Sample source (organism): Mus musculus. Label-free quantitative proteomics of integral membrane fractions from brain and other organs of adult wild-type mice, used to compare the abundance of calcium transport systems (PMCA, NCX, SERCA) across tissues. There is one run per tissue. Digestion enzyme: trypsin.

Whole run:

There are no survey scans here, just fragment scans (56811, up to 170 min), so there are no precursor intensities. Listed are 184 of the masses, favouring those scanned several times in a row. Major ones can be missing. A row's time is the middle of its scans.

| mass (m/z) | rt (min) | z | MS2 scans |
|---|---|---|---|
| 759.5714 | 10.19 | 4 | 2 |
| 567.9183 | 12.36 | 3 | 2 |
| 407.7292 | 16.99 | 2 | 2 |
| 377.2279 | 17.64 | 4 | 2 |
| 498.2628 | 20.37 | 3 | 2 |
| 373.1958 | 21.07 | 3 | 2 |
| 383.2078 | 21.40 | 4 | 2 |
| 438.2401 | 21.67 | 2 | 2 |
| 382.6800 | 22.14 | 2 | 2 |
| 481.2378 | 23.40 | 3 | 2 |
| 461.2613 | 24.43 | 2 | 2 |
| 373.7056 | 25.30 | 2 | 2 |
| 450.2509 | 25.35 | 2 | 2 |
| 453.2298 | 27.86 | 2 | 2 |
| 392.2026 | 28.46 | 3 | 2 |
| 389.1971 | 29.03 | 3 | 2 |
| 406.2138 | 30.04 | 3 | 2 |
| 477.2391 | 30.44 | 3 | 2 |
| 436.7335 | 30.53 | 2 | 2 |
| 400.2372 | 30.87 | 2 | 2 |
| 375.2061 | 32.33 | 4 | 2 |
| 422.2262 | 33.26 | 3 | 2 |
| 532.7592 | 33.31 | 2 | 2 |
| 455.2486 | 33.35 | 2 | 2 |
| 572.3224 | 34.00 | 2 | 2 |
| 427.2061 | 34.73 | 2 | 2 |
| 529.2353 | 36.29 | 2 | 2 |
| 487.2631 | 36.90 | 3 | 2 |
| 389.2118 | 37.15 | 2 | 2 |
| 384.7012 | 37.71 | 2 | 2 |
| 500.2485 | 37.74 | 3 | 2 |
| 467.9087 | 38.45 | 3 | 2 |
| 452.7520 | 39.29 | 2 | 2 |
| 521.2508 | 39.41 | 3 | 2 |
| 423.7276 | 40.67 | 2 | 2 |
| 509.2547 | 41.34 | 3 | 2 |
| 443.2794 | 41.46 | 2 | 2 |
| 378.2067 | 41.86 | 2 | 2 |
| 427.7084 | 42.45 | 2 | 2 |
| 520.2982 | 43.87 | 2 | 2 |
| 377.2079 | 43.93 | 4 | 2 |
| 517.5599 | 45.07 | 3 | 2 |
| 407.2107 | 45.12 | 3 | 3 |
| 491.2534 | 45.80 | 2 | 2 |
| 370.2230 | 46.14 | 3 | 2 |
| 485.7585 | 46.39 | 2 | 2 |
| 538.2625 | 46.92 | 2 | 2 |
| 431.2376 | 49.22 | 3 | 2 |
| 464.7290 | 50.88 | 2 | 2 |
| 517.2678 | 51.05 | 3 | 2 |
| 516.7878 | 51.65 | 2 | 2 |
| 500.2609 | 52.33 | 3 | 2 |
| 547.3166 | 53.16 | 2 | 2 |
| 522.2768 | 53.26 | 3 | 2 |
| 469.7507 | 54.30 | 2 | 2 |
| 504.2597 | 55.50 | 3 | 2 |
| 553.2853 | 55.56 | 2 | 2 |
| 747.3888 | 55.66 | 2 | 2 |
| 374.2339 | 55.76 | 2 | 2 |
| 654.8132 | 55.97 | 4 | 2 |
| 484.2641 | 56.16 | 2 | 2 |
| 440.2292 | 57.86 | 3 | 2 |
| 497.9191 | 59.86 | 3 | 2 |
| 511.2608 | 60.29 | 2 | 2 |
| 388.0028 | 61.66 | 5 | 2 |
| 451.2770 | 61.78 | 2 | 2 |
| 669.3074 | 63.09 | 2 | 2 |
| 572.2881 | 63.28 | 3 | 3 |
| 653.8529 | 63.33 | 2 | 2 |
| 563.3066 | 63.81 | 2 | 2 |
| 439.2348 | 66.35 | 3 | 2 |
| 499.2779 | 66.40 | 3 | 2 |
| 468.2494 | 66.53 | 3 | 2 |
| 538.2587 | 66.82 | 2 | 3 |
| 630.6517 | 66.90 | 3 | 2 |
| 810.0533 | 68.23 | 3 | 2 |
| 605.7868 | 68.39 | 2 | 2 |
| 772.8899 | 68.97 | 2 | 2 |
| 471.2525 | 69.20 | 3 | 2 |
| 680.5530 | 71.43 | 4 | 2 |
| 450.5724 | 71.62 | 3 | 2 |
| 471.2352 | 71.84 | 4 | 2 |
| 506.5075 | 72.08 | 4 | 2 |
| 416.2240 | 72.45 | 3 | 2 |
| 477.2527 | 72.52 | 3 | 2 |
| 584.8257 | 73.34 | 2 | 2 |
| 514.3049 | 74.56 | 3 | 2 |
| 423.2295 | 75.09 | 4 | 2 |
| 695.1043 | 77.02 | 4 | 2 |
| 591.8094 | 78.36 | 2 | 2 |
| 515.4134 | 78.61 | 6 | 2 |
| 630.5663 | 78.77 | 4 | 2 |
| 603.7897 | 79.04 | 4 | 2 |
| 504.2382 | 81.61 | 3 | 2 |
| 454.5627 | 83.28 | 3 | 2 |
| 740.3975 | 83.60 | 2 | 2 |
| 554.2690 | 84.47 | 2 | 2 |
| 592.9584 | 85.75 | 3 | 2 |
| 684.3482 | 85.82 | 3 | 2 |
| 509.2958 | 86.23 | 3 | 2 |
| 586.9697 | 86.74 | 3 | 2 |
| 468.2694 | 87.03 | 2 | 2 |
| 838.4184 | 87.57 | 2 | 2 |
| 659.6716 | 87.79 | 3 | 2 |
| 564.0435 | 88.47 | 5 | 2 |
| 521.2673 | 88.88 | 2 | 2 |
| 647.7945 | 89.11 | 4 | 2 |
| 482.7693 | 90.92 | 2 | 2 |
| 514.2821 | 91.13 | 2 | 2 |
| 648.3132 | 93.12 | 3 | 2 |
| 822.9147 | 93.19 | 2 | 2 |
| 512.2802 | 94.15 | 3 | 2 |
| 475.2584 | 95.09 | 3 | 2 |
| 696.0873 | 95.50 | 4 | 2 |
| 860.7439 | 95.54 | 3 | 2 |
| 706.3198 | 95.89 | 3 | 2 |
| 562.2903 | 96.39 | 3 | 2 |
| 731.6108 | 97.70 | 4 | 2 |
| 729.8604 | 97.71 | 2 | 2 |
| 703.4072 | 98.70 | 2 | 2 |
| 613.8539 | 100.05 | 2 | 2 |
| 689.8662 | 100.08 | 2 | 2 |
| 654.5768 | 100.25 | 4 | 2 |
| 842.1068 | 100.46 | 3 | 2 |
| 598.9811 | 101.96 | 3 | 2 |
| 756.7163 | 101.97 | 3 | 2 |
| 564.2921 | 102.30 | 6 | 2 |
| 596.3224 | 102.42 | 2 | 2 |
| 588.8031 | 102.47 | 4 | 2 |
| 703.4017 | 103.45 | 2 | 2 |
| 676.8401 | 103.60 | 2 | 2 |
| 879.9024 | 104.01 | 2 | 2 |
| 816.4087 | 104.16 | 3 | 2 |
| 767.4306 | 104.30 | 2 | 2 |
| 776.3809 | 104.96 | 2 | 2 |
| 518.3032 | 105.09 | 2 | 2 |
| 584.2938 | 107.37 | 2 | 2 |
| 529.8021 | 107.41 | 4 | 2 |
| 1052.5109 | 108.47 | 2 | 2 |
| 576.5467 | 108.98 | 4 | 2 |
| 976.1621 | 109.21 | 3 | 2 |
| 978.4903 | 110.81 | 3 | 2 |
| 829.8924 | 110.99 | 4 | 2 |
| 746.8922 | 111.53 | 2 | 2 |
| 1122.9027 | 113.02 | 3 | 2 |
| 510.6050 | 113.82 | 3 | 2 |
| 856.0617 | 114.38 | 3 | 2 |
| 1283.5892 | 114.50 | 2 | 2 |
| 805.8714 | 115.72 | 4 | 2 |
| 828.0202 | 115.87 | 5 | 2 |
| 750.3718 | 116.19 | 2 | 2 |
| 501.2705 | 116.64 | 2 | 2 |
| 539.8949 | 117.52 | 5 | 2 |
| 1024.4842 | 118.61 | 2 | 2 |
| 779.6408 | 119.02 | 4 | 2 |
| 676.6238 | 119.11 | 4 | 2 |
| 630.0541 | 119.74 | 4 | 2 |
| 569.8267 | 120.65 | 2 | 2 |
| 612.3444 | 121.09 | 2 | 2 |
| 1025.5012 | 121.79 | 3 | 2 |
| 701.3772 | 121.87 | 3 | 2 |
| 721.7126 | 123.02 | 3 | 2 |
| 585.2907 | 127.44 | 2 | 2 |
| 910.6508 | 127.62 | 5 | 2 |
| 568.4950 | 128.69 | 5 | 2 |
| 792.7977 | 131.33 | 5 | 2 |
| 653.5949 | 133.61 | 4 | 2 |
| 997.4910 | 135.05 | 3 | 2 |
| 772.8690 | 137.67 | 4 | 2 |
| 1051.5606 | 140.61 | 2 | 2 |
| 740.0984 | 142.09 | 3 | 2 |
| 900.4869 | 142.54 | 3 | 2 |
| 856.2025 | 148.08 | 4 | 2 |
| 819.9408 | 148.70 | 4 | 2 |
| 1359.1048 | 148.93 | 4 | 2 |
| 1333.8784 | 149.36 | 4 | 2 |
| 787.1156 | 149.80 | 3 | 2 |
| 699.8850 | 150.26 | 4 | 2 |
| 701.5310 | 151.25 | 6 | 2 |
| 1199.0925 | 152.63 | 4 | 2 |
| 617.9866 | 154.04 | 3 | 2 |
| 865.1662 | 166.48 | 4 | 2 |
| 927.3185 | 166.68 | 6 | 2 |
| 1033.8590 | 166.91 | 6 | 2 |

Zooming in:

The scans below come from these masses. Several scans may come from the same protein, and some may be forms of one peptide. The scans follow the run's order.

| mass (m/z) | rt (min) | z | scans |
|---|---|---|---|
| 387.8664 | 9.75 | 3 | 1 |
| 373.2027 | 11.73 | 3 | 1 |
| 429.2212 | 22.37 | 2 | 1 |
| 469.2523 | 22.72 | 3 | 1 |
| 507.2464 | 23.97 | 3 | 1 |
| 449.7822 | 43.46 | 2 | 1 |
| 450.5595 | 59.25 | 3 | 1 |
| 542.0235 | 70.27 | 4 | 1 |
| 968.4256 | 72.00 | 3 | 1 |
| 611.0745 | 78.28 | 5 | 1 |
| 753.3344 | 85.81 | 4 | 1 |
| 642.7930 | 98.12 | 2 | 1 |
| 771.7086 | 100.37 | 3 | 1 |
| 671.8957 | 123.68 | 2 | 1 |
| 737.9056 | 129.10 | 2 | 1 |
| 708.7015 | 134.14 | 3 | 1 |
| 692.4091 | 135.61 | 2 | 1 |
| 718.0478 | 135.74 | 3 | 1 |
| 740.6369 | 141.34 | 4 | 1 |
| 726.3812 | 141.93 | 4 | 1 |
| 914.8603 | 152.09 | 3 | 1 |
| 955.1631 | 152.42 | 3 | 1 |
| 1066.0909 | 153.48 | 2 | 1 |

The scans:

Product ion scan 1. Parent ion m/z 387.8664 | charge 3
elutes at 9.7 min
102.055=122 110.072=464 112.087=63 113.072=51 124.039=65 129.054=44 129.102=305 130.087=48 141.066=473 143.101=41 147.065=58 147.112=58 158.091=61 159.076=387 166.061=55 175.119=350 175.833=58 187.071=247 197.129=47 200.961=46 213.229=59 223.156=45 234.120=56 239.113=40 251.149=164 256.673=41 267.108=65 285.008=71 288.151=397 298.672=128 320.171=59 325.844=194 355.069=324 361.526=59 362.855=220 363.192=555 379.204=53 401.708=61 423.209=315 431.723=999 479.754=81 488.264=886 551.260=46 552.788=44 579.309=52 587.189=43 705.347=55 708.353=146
Peaks accounted for:
431.723	y_6++
488.264	y_7++
363.192	y_5++
110.072	imm. H
288.151	y_6+++
159.076	a_2+
175.119	y_1+
423.209	y_6-NH3++
187.071	b_2+
325.844	y_7+++
251.149	internal-LH
708.353	y_5-NH3+
298.672	y_4++
102.055	imm. E
479.754	y_7-NH3++
267.108	internal-HE
112.087	imm. R-NH3
158.091	y_1-NH3+
579.309	y_4-NH3+
223.156	internal-LH-CO
552.788	y_8++
239.113	internal-HE-CO
Call: GELHEQHRR - high, 99%
Source protein: Dedicator of cytokinesis protein 8 (Dock8, Q8C147)

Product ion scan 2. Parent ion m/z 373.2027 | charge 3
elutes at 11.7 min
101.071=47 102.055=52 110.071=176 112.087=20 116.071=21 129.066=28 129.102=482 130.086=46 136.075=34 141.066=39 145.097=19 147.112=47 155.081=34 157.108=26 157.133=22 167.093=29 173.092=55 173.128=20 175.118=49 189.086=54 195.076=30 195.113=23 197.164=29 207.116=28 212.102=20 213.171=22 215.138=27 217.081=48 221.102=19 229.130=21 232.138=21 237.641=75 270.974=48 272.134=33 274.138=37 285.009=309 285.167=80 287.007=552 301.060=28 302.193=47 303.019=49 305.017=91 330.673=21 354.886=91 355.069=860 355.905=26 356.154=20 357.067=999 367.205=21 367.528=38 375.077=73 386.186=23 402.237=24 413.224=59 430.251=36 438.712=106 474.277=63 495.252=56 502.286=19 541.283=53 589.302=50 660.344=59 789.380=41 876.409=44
Peaks accounted for: no assignments
Call: unknown

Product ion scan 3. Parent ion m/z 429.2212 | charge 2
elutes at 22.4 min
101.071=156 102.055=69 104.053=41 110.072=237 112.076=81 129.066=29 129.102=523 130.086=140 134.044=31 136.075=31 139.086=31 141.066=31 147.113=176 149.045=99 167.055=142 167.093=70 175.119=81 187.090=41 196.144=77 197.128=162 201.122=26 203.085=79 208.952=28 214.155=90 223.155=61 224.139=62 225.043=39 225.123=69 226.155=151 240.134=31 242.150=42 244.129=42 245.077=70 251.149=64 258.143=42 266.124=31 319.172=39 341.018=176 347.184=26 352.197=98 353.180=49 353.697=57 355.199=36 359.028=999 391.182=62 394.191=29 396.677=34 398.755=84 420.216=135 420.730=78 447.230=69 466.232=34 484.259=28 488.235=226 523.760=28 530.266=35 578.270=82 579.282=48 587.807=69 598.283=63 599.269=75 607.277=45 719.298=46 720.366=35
Peaks accounted for:
488.235	y_4+
101.071	a_1+
420.216	prec-H2O++
352.197	b_3-H2O+
214.155	a_2+
599.269	y_5-NH3+
245.077	y_2-H2O+
102.055	imm. E
225.123	b_2-NH3+
598.283	y_5-H2O+
224.139	b_2-H2O+
391.182	y_3+
353.697	b_6-H2O++
353.180	b_3-NH3+
242.150	b_2+
355.199	internal-PKE
134.044	y_1+
Call: QLQPKED - fairly high, 95%
Source protein: Vitamin K epoxide reductase complex subunit 1-like protein 1 (Vkorc1l1, Q6TEK5)

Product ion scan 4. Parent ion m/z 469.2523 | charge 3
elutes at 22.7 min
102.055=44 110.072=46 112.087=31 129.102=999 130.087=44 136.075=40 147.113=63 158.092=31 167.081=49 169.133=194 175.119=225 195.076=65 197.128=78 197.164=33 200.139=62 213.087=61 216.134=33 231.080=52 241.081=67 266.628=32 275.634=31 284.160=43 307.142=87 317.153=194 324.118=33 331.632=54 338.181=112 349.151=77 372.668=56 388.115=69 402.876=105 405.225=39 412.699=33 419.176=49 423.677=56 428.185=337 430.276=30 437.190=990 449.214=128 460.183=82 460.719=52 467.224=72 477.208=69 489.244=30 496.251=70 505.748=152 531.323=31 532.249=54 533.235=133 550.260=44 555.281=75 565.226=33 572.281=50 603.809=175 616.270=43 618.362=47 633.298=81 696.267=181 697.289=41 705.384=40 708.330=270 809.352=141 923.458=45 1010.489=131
Peaks accounted for:
708.330	y_6+
175.119	y_1+
603.809	y_11++
505.748	y_9++
1010.489	y_9+
338.181	y_2+
402.876	y_11+++
555.281	y_10++
496.251	y_4+
200.139	b_2+
923.458	y_8+
284.160	internal-PVS
136.075	imm. Y
158.092	y_1-NH3+
112.087	imm. R-NH3
Call: AKPVSSKPDSAYR - high, 99%
Source protein: Fatty acid CoA ligase Acsl3 (Acsl3, Q9CZW4)

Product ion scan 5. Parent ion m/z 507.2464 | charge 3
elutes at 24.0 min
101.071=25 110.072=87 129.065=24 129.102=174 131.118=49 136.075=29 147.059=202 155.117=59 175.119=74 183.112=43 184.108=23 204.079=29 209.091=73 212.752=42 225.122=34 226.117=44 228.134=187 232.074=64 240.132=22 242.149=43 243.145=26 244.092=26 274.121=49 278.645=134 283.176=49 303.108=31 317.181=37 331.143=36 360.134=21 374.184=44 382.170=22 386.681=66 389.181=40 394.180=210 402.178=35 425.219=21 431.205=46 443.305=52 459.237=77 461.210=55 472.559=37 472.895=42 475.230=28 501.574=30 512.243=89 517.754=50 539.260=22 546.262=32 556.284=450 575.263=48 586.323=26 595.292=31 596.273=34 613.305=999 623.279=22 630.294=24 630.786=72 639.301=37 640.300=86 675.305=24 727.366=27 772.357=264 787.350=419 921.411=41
Peaks accounted for:
512.243	y_4+
110.072	imm. H
640.300	y_5+
175.119	y_1+
630.786	y_11-NH3++
461.210	y_8++
517.754	y_9++
575.263	y_10++
226.117	b_2-NH3+
921.411	y_8+
389.181	y_6++
639.301	y_11++
501.574	prec-NH3+++
136.075	imm. Y
243.145	b_2+
101.071	imm. Q
630.294	y_11-H2O++
623.279	y_5-NH3+
539.260	b_10-H2O++
425.219	y_3+
Call: NKQDIGSHQSYSR - high, 99%
Source protein: Hematopoietic progenitor cell antigen CD34 (Cd34, Q64314)

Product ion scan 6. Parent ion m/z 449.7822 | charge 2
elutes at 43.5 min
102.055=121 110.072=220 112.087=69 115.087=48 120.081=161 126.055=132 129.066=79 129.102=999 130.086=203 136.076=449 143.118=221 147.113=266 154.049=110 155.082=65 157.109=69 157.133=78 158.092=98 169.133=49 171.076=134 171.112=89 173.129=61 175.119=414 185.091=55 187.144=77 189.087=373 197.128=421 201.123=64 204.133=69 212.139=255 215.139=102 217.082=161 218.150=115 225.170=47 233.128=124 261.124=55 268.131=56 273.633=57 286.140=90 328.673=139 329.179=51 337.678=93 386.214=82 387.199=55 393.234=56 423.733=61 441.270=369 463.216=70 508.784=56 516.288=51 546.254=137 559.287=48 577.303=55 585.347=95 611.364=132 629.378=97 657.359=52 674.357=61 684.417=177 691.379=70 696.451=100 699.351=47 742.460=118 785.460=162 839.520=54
Peaks accounted for:
175.119	y_1+
441.270	prec-NH3++
212.139	b_4-NH3++
611.364	b_6+
742.460	y_7+
158.092	y_1-NH3+
629.378	y_6+
157.109	y_1-H2O+
112.087	imm. R-NH3
516.288	y_5+
Call: RLLGGNIR - high, 99%
Source protein: Fatty acid CoA ligase Acsl3 (Acsl3, Q9CZW4)

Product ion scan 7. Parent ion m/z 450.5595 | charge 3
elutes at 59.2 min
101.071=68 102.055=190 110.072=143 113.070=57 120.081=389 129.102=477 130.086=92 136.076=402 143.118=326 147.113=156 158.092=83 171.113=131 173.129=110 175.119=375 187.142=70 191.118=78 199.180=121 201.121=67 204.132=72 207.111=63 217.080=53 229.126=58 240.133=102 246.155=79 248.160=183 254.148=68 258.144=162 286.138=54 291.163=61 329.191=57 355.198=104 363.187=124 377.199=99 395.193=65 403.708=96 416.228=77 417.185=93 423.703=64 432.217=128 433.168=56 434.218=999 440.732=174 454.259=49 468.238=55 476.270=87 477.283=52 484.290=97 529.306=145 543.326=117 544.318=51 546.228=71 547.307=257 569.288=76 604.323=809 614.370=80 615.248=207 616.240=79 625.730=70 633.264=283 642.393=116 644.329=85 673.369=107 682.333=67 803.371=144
Peaks accounted for: no assignments
Call: unassigned

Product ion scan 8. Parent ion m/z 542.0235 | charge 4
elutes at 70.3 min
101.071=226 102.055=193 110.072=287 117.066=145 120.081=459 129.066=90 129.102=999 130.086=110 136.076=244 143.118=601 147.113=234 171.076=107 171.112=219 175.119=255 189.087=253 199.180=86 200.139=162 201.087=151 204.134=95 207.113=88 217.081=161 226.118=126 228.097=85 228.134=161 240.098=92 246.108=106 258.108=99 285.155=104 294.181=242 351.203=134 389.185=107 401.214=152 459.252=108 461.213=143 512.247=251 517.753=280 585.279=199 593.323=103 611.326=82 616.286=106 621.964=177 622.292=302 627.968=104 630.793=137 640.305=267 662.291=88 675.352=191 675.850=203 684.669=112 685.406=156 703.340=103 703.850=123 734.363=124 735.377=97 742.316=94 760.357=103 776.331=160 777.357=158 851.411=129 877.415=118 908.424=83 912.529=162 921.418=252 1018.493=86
Against scan 5, the neutral mass is about 645.35 Da heavier. Recurring here: scan 5's y_1+, y_4+, y_5+, y_6++, y_8+, y_8++ and y_9++.
Peaks accounted for:
143.118	a_2+
120.081	imm. F
622.292	y_5-H2O+
110.072	imm. H
517.753	y_9++
640.305	y_5+
175.119	y_1+
921.418	y_8+
512.247	y_4+
136.076	imm. Y
101.071	imm. Q
171.112	b_2+
585.279	y_15+++
777.357	y_6+
461.213	y_8++
630.793	y_11-NH3++
877.415	y_15++
684.669	y_18+++
389.185	y_6++
627.968	y_16+++
760.357	y_13++
703.340	y_12++
Call: LGIQSFNKQDIGSHQSYSR - high, 99%
Source protein: Hematopoietic progenitor cell antigen CD34 (Cd34, Q64314)

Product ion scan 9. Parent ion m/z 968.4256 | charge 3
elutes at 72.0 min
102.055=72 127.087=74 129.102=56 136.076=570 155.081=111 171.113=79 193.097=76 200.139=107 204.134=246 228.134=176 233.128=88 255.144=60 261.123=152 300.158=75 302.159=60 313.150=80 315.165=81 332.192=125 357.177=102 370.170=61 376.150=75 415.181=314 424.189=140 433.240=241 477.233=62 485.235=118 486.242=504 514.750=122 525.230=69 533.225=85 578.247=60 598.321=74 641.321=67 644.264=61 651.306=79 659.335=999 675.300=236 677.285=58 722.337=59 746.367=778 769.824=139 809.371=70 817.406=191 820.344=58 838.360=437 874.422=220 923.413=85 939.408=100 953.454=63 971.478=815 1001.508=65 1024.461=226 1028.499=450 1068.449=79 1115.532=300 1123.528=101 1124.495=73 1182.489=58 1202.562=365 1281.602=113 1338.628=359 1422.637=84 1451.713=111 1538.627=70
Peaks accounted for:
659.335	y_6+
971.478	y_10+
746.367	y_7+
136.076	imm. Y
486.242	y_10++
1028.499	y_11+
838.360	b_7+
1202.562	y_13+
415.181	b_4+
1115.532	y_12+
204.134	y_2+
433.240	y_4+
675.300	b_6+
874.422	y_9+
817.406	y_8+
261.123	internal-PY
424.189	internal-PYY
332.192	y_3+
514.750	y_11++
155.081	internal-GP
939.408	b_8+
233.128	internal-PY-CO
1422.637	y_15+
315.165	y_3-NH3+
313.150	internal-PGAS
171.113	b_2+
1068.449	b_9+
300.158	b_3+
376.150	internal-DPY
127.087	internal-GP-CO
102.055	imm. E
1538.627	b_15+
525.230	internal-PYYT
641.321	y_6-H2O+
477.233	y_10-H2O++
820.344	b_7-H2O+
1182.489	b_10+
129.102	y_1-H2O+
Call: LGEDPYYTENGGGQGYSSGPGASPETQGK - high, 99%
Source protein: Hematopoietic progenitor cell antigen CD34 (Cd34, Q64314)

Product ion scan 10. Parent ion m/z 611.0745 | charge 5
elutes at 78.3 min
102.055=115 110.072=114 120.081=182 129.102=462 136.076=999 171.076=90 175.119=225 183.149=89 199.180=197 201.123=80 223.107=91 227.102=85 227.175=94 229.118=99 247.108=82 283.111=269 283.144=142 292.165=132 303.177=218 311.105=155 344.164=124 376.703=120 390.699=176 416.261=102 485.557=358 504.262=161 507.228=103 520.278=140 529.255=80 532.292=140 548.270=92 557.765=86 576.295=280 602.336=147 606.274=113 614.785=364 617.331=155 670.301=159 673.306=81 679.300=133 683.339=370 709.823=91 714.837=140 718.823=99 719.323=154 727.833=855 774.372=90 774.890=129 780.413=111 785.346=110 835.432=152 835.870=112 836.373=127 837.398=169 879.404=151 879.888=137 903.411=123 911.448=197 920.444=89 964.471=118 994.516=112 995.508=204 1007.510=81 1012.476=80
Peaks accounted for: no assignments
Call: no peptide assigned

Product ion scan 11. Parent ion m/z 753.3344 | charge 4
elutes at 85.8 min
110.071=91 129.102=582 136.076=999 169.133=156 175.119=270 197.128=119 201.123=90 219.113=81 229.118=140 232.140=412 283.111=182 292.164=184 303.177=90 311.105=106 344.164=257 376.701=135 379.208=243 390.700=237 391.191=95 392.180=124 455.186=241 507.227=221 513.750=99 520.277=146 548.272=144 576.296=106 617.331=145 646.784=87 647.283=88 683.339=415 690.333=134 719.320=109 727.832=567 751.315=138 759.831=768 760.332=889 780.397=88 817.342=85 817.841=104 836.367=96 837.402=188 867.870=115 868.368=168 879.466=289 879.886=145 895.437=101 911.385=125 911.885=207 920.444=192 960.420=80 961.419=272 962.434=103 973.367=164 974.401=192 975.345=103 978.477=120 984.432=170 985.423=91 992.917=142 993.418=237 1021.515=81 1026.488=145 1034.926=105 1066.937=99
Peaks accounted for:
136.076	imm. Y
760.332	y_12++ iso1
759.831	y_12++
727.832	y_12-CH4SO++
683.339	b_5+
879.466	b_7+
175.119	y_1+
344.164	internal-PVM[Oxidation]
390.700	b_6++
993.418	y_16++ iso1
507.227	internal-YPVM[Oxidation]
911.885	y_15++ iso1
920.444	y_7-CH4SO+
837.402	y_6+
292.164	b_2+
984.432	y_7+
868.368	y_14++ iso1
520.277	b_4+
1026.488	b_8+
992.917	y_16++
751.315	y_12-NH3++
690.333	y_5+
911.385	y_15++
392.180	internal-VEY
867.870	y_14++
576.296	y_4+
817.841	y_13++ iso1
513.750	b_8++
110.071	imm. H
303.177	y_2+
647.283	y_10++ iso1
780.397	b_6+
646.784	y_10++
817.342	y_13++
Call: YKVEYPVM[Oxidation]YSTDPENGHM[Oxidation]FNC[Carbamidomethyl]IQR - high, 99%
Source protein: Glutathione S-transferase 3, mitochondrial (Mgst3, Q9CPU4)

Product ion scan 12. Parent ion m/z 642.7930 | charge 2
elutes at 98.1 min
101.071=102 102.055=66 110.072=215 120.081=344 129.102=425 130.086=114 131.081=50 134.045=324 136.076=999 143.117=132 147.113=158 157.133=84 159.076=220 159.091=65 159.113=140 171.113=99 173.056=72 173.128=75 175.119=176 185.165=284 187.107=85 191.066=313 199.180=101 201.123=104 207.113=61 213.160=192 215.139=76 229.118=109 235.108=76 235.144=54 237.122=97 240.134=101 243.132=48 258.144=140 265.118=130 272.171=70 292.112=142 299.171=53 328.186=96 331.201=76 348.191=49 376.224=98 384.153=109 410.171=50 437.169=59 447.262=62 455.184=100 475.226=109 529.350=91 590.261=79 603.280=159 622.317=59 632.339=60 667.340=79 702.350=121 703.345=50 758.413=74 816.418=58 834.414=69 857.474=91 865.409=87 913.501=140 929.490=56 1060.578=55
Peaks accounted for:
136.076	imm. Y
134.045	y_1+
191.066	y_2+
185.165	a_2+
213.160	b_2+
292.112	y_3+
384.153	internal-YGY
455.184	y_4+
376.224	b_3+
667.340	b_6+
173.056	y_2-H2O+
447.262	b_4+
437.169	y_4-H2O+
348.191	internal-LYA
Call: VLYAYGYYTGD - high, 99%
Source protein: Glutathione S-transferase 3, mitochondrial (Mgst3, Q9CPU4)

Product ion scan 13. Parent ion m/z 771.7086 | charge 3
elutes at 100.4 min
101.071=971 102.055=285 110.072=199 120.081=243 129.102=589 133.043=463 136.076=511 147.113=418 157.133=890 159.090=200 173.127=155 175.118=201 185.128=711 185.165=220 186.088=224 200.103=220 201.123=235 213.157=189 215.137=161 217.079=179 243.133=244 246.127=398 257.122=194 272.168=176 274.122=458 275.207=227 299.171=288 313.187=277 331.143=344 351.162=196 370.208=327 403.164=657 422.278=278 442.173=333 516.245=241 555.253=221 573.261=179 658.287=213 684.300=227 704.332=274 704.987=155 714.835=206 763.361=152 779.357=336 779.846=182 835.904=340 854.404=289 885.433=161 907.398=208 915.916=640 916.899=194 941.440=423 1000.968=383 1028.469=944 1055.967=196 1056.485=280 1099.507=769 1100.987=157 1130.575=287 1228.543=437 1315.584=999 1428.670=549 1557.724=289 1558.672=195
Peaks accounted for:
1315.584	y_11+
101.071	imm. Q
1028.469	y_8+
157.133	a_2+
1099.507	y_9+
185.128	b_2+
403.164	internal-C[Carbamidomethyl]LE
915.916	y_15++
129.102	y_1-H2O+
1428.670	y_12+
133.043	imm. C(cam)
274.122	internal-IC[Carbamidomethyl]
1228.543	y_10+
941.440	y_7+
147.113	y_1+
246.127	internal-IC[Carbamidomethyl]-CO
1000.968	y_17++
331.143	internal-GIC[Carbamidomethyl]
835.904	y_14++
779.357	y_13++
370.208	b_4+
1557.724	y_13+
854.404	y_6+
299.171	internal-QGI
102.055	imm. E
1056.485	y_18-NH3++
422.278	y_3+
313.187	b_3+
243.133	internal-LE
120.081	imm. F
516.245	internal-IC[Carbamidomethyl]LE
201.123	internal-LS
275.207	y_2+
186.088	internal-QG
200.103	internal-AQ
658.287	y_11++
907.398	y_15-NH3++
714.835	y_12++
257.122	internal-AQG
217.079	internal-SE
215.137	internal-LE-CO
173.127	internal-LS-CO
Call: LAQGIC[Carbamidomethyl]LELSEASSC[Propionamide]EEFKK - medium, 70%
Source protein: Hematopoietic progenitor cell antigen CD34 (Cd34, Q64314), if the peptide is right

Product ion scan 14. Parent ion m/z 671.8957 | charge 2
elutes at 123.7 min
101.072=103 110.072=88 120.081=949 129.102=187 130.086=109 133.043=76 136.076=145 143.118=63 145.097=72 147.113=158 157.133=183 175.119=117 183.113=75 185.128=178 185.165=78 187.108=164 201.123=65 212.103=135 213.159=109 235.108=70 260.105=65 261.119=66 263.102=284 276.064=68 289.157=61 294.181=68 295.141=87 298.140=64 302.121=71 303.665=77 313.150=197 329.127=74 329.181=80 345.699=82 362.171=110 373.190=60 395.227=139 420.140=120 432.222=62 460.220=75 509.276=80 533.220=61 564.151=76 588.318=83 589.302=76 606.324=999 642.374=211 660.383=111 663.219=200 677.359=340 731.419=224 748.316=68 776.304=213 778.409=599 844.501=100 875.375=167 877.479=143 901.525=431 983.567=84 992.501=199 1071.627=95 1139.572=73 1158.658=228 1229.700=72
Peaks accounted for:
901.525	y_8+
1158.658	y_11+
731.419	y_6+
157.133	a_2+
185.128	b_2+
175.119	y_1+
660.383	y_5+
844.501	y_7+
1071.627	y_10+
329.181	b_4+
1229.700	y_12+
Call: IASGLGLAW[Oxidation]IIGR - medium, 70%
Source protein: Glutathione S-transferase 3, mitochondrial (Mgst3, Q9CPU4), if the peptide is right

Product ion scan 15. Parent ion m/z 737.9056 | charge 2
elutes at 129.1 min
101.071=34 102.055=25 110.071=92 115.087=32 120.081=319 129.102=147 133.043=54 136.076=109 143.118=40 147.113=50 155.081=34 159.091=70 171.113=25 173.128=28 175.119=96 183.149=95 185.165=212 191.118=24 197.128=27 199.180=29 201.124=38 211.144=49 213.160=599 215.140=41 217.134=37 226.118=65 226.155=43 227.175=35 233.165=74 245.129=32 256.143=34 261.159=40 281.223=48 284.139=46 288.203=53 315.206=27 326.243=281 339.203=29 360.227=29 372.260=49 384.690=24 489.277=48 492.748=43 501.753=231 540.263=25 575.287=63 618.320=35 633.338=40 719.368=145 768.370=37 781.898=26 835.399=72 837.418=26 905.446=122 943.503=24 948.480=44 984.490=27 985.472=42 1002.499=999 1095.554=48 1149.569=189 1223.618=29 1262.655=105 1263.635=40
Peaks accounted for:
1002.499	y_8+
213.160	b_2+
120.081	imm. F
326.243	b_3+
501.753	y_8++
185.165	a_2+
1149.569	y_9+
719.368	y_6+
905.446	y_7+
1262.655	y_10+
175.119	y_1+
233.165	internal-LF-CO
159.091	imm. W
575.287	y_9++
489.277	y_4+
284.139	internal-PW
492.748	y_8-H2O++
985.472	y_8-NH3+
261.159	internal-LF
217.134	internal-FP-CO
618.320	y_5+
227.175	internal-LL
256.143	internal-PW-CO
101.071	imm. Q
245.129	internal-FP
199.180	internal-LL-CO
984.490	y_8-H2O+
102.055	imm. E
Call: VLLFPWTEQSVR - high, 99%
Source protein: L-threonine aldolase (Tha1, Q6XPS7)

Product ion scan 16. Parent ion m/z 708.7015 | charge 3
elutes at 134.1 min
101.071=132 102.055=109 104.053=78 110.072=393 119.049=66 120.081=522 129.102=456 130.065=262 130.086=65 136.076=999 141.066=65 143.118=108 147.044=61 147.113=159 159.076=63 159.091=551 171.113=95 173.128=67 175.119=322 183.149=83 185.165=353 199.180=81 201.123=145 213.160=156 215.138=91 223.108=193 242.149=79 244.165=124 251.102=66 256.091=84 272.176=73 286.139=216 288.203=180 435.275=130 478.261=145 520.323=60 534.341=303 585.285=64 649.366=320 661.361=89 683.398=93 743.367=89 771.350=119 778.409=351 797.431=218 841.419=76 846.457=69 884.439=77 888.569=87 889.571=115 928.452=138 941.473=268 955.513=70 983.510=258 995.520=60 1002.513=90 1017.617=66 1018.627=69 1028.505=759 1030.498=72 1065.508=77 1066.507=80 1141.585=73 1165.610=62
Peaks accounted for:
136.076	imm. Y
1028.505	y_8+
159.091	imm. W
120.081	imm. F
110.072	imm. H
185.165	a_2+
778.409	y_6+
175.119	y_1+
649.366	y_5+
534.341	y_4+
941.473	y_7+
983.510	b_8+
797.431	b_7+
223.108	internal-SY-CO
288.203	y_2+
213.160	b_2+
201.123	internal-LS
435.275	y_3+
102.055	imm. E
143.118	internal-LG-CO
171.113	internal-LG
1141.585	y_9+
955.513	a_8+
173.128	internal-LS-CO
251.102	internal-SY
1165.610	b_10-H2O+
520.323	b_5+
Call: VILGHYNWLSYEDVFIR - high, 99%
Source protein: Fatty acid CoA ligase Acsl3 (Acsl3, Q9CZW4)

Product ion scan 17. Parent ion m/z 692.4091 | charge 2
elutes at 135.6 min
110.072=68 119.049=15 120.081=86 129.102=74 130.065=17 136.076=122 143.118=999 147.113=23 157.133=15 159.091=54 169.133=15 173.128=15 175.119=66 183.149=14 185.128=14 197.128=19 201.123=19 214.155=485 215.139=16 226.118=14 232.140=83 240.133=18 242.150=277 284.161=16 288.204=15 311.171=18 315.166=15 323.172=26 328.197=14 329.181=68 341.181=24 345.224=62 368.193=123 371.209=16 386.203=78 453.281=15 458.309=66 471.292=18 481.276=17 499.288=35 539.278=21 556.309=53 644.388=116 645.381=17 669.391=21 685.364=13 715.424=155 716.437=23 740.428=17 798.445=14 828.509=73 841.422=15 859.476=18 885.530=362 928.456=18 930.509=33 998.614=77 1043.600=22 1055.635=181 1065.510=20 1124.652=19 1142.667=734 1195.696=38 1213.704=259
Peaks accounted for:
143.118	a_1+
1142.667	y_11+
214.155	a_2+
885.530	y_8+
242.150	b_2+
1213.704	y_12+
1055.635	y_10+
715.424	y_6+
368.193	b_4-H2O+
644.388	y_5+
232.140	y_2+
386.203	b_4+
998.614	y_9+
828.509	y_7+
329.181	b_3+
458.309	y_4+
175.119	y_1+
345.224	y_3+
159.091	imm. W
556.309	b_6+
1195.696	y_12-H2O+
499.288	b_5+
669.391	b_7+
1124.652	y_11-H2O+
471.292	a_5+
311.171	b_3-H2O+
740.428	b_8+
481.276	b_5-H2O+
371.209	internal-LAW
157.133	internal-LA-CO
315.166	internal-SGLG
185.128	internal-LA
328.197	y_3-NH3+
Call: [Carbamidomethyl]-IASGLGLAWIIGR - medium, 75%
Source protein: Glutathione S-transferase 3, mitochondrial (Mgst3, Q9CPU4), if the peptide is right

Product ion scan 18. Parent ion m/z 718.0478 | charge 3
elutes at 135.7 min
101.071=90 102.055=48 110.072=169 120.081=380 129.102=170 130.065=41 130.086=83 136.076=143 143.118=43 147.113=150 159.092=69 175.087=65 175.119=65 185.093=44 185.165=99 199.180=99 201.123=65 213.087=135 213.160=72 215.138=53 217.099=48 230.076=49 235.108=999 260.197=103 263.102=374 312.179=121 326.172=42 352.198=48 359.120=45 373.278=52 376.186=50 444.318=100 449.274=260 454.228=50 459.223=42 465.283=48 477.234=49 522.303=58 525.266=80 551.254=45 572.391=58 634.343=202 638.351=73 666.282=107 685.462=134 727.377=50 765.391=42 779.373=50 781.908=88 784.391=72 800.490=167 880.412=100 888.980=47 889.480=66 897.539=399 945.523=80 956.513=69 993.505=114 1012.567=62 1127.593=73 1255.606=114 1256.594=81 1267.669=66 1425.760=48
Peaks accounted for:
235.108	a_2+
897.539	y_8+
120.081	imm. F
263.102	b_2+
449.274	y_8++
129.102	y_1-H2O+
110.072	imm. H
800.490	y_7+
147.113	y_1+
213.087	internal-DP
685.462	y_6+
1255.606	b_11+
260.197	y_2+
444.318	y_4+
101.071	imm. Q
781.908	y_14++
130.086	y_1-NH3+
525.266	internal-PDLQA
945.523	y_17++
1127.593	y_10+
638.351	internal-PDLQAL
784.391	b_7+
889.480	y_16++ iso1
1012.567	y_9+
215.138	internal-LT
373.278	y_3+
454.228	internal-PDLQ
376.186	b_3+
727.377	b_6+
477.234	b_4+
352.198	internal-TLH
1425.760	y_13+
465.283	internal-LTLH
888.980	y_16++
359.120	internal-QDD
185.093	internal-DP-CO
459.223	b_4-H2O+
326.172	internal-PDL
Call: DFLTLHGLQDDPDLQALLK - high, 99%
Source protein: 1-phosphatidylinositol 4,5-bisphosphate phosphodiesterase delta-1 (Plcd1, Q8R3B1)

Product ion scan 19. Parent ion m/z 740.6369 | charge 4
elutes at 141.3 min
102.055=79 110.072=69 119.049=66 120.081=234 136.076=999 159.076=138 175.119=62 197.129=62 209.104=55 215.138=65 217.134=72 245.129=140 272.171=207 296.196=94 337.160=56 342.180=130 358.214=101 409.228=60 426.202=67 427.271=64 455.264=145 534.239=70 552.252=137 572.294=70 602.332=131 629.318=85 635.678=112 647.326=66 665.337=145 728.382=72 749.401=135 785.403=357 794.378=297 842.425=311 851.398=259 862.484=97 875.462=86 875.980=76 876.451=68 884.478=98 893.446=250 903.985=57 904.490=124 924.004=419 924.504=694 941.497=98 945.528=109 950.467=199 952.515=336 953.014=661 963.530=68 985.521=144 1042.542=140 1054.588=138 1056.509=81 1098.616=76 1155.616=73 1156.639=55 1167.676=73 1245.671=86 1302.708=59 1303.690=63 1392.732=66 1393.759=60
Peaks accounted for: no assignments
Call: not identified

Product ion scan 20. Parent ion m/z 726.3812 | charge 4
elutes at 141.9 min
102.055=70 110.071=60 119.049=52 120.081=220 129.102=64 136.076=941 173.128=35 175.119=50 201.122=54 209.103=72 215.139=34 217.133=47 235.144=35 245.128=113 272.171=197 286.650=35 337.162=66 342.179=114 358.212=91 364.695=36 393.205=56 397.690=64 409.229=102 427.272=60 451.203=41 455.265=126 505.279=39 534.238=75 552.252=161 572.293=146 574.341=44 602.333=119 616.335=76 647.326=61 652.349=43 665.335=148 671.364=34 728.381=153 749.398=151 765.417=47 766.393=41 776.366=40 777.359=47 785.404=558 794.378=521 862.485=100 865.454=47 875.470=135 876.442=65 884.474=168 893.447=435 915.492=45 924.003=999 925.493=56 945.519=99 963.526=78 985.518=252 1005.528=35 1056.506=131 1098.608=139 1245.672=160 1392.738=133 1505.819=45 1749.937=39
Peaks accounted for:
924.003	y_16++
136.076	imm. Y
785.404	y_7+
794.378	b_7+
893.447	b_8+
985.518	y_9+
120.081	imm. F
272.171	y_2+
884.474	y_8+
552.252	b_5+
1245.672	y_11+
728.381	y_6+
749.398	internal-PPFLFF
665.335	b_6+
572.293	y_4+
1098.608	y_10+
875.470	y_15++
1392.738	y_12+
1056.506	b_9+
455.265	internal-PPFL
602.333	internal-PPFLF
342.179	internal-PPF
245.128	internal-PF
409.229	y_3+
358.212	internal-PFL
616.335	y_16+++
534.238	b_5-H2O+
209.103	b_2+
102.055	imm. E
337.162	b_3+
397.690	b_7++
647.326	b_6-H2O+
110.071	imm. H
393.205	y_7++
201.122	internal-TV
175.119	y_1+
777.359	b_7-NH3+
865.454	a_8+
217.133	internal-PF-CO
1505.819	y_13+
915.492	y_16-NH3++
652.349	internal-PFLFF
451.203	b_4+
776.366	b_7-H2O+
505.279	internal-PFLF
1749.937	y_15+
364.695	y_6++
173.128	internal-TV-CO
286.650	y_4++
1005.528	y_17++
215.139	internal-TL
671.364	y_5+
Call: AHQNTLEVYPPFLFFLTVGGVYHPR - high, 99%
Source protein: Glutathione S-transferase 3, mitochondrial (Mgst3, Q9CPU4)

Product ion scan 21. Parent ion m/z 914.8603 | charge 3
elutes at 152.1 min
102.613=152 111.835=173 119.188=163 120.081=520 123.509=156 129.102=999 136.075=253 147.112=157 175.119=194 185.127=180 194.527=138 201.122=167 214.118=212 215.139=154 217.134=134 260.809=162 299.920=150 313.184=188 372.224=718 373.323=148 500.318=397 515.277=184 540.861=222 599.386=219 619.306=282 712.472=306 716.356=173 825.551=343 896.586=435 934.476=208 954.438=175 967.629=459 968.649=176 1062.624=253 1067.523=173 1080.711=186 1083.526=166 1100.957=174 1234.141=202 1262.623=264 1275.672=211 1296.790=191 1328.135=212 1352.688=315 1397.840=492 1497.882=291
Peaks accounted for:
129.102	y_1-H2O+
372.224	y_3+
120.081	imm. F
1397.840	y_13+
967.629	y_9+
896.586	y_8+
500.318	y_4+
825.551	y_7+
712.472	y_6+
619.306	b_5+
1062.624	y_20++
540.861	y_10++
599.386	y_5+
214.118	internal-VN
934.476	b_8+
1296.790	y_12+
313.184	internal-VNV
1080.711	y_10+
185.127	internal-IA
201.122	internal-VT
147.112	y_1+
215.139	internal-IT
Call: FKDDITTIVNVVTSEIAALLVKPQK - high, 99%
Source protein: Dedicator of cytokinesis protein 8 (Dock8, Q8C147)

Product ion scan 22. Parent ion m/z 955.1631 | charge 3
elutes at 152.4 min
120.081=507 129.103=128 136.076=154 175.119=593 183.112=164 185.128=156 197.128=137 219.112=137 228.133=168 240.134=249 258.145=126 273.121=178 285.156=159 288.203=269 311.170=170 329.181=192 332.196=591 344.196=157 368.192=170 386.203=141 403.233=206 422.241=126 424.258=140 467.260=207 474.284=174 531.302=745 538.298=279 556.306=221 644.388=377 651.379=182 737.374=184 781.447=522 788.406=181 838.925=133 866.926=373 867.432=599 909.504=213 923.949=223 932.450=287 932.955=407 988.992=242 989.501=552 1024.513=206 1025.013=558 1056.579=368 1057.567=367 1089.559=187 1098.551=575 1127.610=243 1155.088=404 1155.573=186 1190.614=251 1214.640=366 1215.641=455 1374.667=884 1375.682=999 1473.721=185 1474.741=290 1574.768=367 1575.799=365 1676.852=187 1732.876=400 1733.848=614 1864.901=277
Peaks accounted for:
1374.667	y_11+
531.302	y_4+
867.432	y_15++ iso1
175.119	y_1+
332.196	internal-ALF
989.501	y_17++ iso1
781.447	y_6+
120.081	imm. F
1215.641	y_10+ iso1
932.955	y_16++ iso1
1732.876	y_15+
644.388	y_5+
866.926	y_15++
1056.579	y_8+
1574.768	y_13+
1214.640	y_10+
932.450	y_16++
538.298	b_7-H2O+
288.203	y_2+
240.134	internal-GSL-H2O
1127.610	y_9+
988.992	y_17++
923.949	y_16-NH3++
556.306	b_7+
909.504	y_7+
467.260	b_6-H2O+
403.233	internal-ALFA
1024.513	y_18++
329.181	internal-GSLA
1473.721	y_12+
737.374	y_12++
651.379	b_8-H2O+
474.284	y_3+
228.133	b_3+
285.156	b_4+
185.128	internal-LA
219.112	internal-FA
258.145	internal-GSL
Call: GAVGSLALFALMGTTVC[Carbamidomethyl]SAFQHLGWIR - high, 99%
Source protein: Glutathione S-transferase 3, mitochondrial (Mgst3, Q9CPU4)

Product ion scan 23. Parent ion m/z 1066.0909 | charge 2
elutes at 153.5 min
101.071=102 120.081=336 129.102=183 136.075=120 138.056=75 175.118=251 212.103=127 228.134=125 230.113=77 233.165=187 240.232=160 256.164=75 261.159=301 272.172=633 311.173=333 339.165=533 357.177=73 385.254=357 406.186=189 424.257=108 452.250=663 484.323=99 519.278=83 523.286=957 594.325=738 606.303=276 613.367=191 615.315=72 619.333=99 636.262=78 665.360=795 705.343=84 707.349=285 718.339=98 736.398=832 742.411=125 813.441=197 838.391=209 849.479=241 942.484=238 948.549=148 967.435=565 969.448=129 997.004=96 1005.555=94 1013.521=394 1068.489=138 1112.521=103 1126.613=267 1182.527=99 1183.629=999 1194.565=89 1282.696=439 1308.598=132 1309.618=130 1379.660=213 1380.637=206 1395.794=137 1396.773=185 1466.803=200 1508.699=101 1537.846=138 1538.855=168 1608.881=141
Peaks accounted for:
1183.629	y_11+
523.286	b_6+
736.398	b_9+
665.360	b_8+
594.325	b_7+
452.250	b_5+
272.172	y_2+
339.165	b_4+
1282.696	y_12+
1013.521	y_9+
385.254	y_3+
311.173	a_4+
1126.613	y_10+
175.118	y_1+
849.479	b_10+
942.484	y_8+
1466.803	y_14+
813.441	y_7+
613.367	y_5+
1538.855	y_15+ iso1
948.549	b_11+
1608.881	y_16+
1537.846	y_15+
1395.794	y_13+
212.103	a_3+
742.411	y_6+
228.134	internal-AGV
424.257	a_5+
101.071	imm. Q
484.323	y_4+
1005.555	b_12+
256.164	internal-LAA
Call: [Gln->pyro-Glu]-QAGVLAAAALVGLAEAEEVLPR - high, 99%
Source protein: L-threonine aldolase (Tha1, Q6XPS7)

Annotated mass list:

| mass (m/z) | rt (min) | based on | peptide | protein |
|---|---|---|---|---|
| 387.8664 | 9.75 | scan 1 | GELHEQHRR | Dock8 |
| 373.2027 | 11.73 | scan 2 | unknown | - |
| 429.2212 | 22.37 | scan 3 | QLQPKED | Vkorc1l1 |
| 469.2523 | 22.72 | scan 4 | AKPVSSKPDSAYR | Acsl3 |
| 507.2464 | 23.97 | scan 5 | NKQDIGSHQSYSR | Cd34 |
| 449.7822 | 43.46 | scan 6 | RLLGGNIR | Acsl3 |
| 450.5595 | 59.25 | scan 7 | unknown | - |
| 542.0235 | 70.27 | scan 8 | LGIQSFNKQDIGSHQSYSR | Cd34 |
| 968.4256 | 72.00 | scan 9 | LGEDPYYTENGGGQGYSSGPGASPETQGK | Cd34 |
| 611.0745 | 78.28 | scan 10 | unknown | - |
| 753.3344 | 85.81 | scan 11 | YKVEYPVM[Oxidation]YSTDPENGHM[Oxidation]FNC[Carbamidomethyl]IQR | Mgst3 |
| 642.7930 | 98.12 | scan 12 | VLYAYGYYTGD | Mgst3 |
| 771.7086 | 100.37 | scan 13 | LAQGIC[Carbamidomethyl]LELSEASSC[Propionamide]EEFKK (uncertain) | Cd34, if the peptide is right |
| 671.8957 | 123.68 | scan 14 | IASGLGLAW[Oxidation]IIGR (uncertain) | Mgst3, if the peptide is right |
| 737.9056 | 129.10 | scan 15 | VLLFPWTEQSVR | Tha1 |
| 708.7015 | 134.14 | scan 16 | VILGHYNWLSYEDVFIR | Acsl3 |
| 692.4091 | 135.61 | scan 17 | [Carbamidomethyl]-IASGLGLAWIIGR (uncertain) | Mgst3, if the peptide is right |
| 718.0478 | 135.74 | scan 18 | DFLTLHGLQDDPDLQALLK | Plcd1 |
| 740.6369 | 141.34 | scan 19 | unknown | - |
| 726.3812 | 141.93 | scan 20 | AHQNTLEVYPPFLFFLTVGGVYHPR | Mgst3 |
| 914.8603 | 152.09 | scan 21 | FKDDITTIVNVVTSEIAALLVKPQK | Dock8 |
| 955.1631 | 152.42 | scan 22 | GAVGSLALFALMGTTVC[Carbamidomethyl]SAFQHLGWIR | Mgst3 |
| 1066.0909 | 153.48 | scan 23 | [Gln->pyro-Glu]-QAGVLAAAALVGLAEAEEVLPR | Tha1 |

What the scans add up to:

- Scans 1 and 21: 2 peptides of Dedicator of cytokinesis protein 8 (Dock8, Q8C147). These scans cover residues 1017-1041 and 1908-1916 of its 2100 residues.
- Scans 4, 6 and 16: 3 peptides of Fatty acid CoA ligase Acsl3 (Acsl3, Q9CZW4). These scans cover residues 57-69, 127-143 and 439-446 of its 720 residues.
- Scans 5, 8 and 9: 3 peptides of Hematopoietic progenitor cell antigen CD34 (Cd34, Q64314). These scans cover residues 267-285 and 321-349 of its 382 residues. Scan 13 may belong here too.
- Scans 11, 12, 20 and 22: 4 peptides of Glutathione S-transferase 3, mitochondrial (Mgst3, Q9CPU4). These scans cover residues 36-84, 98-108 and 115-141 of its 153 residues. Scans 14 and 17 may belong here too.
- Scans 15 and 23: 2 peptides of L-threonine aldolase (Tha1, Q6XPS7). These scans cover residues 275-296 and 361-372 of its 400 residues.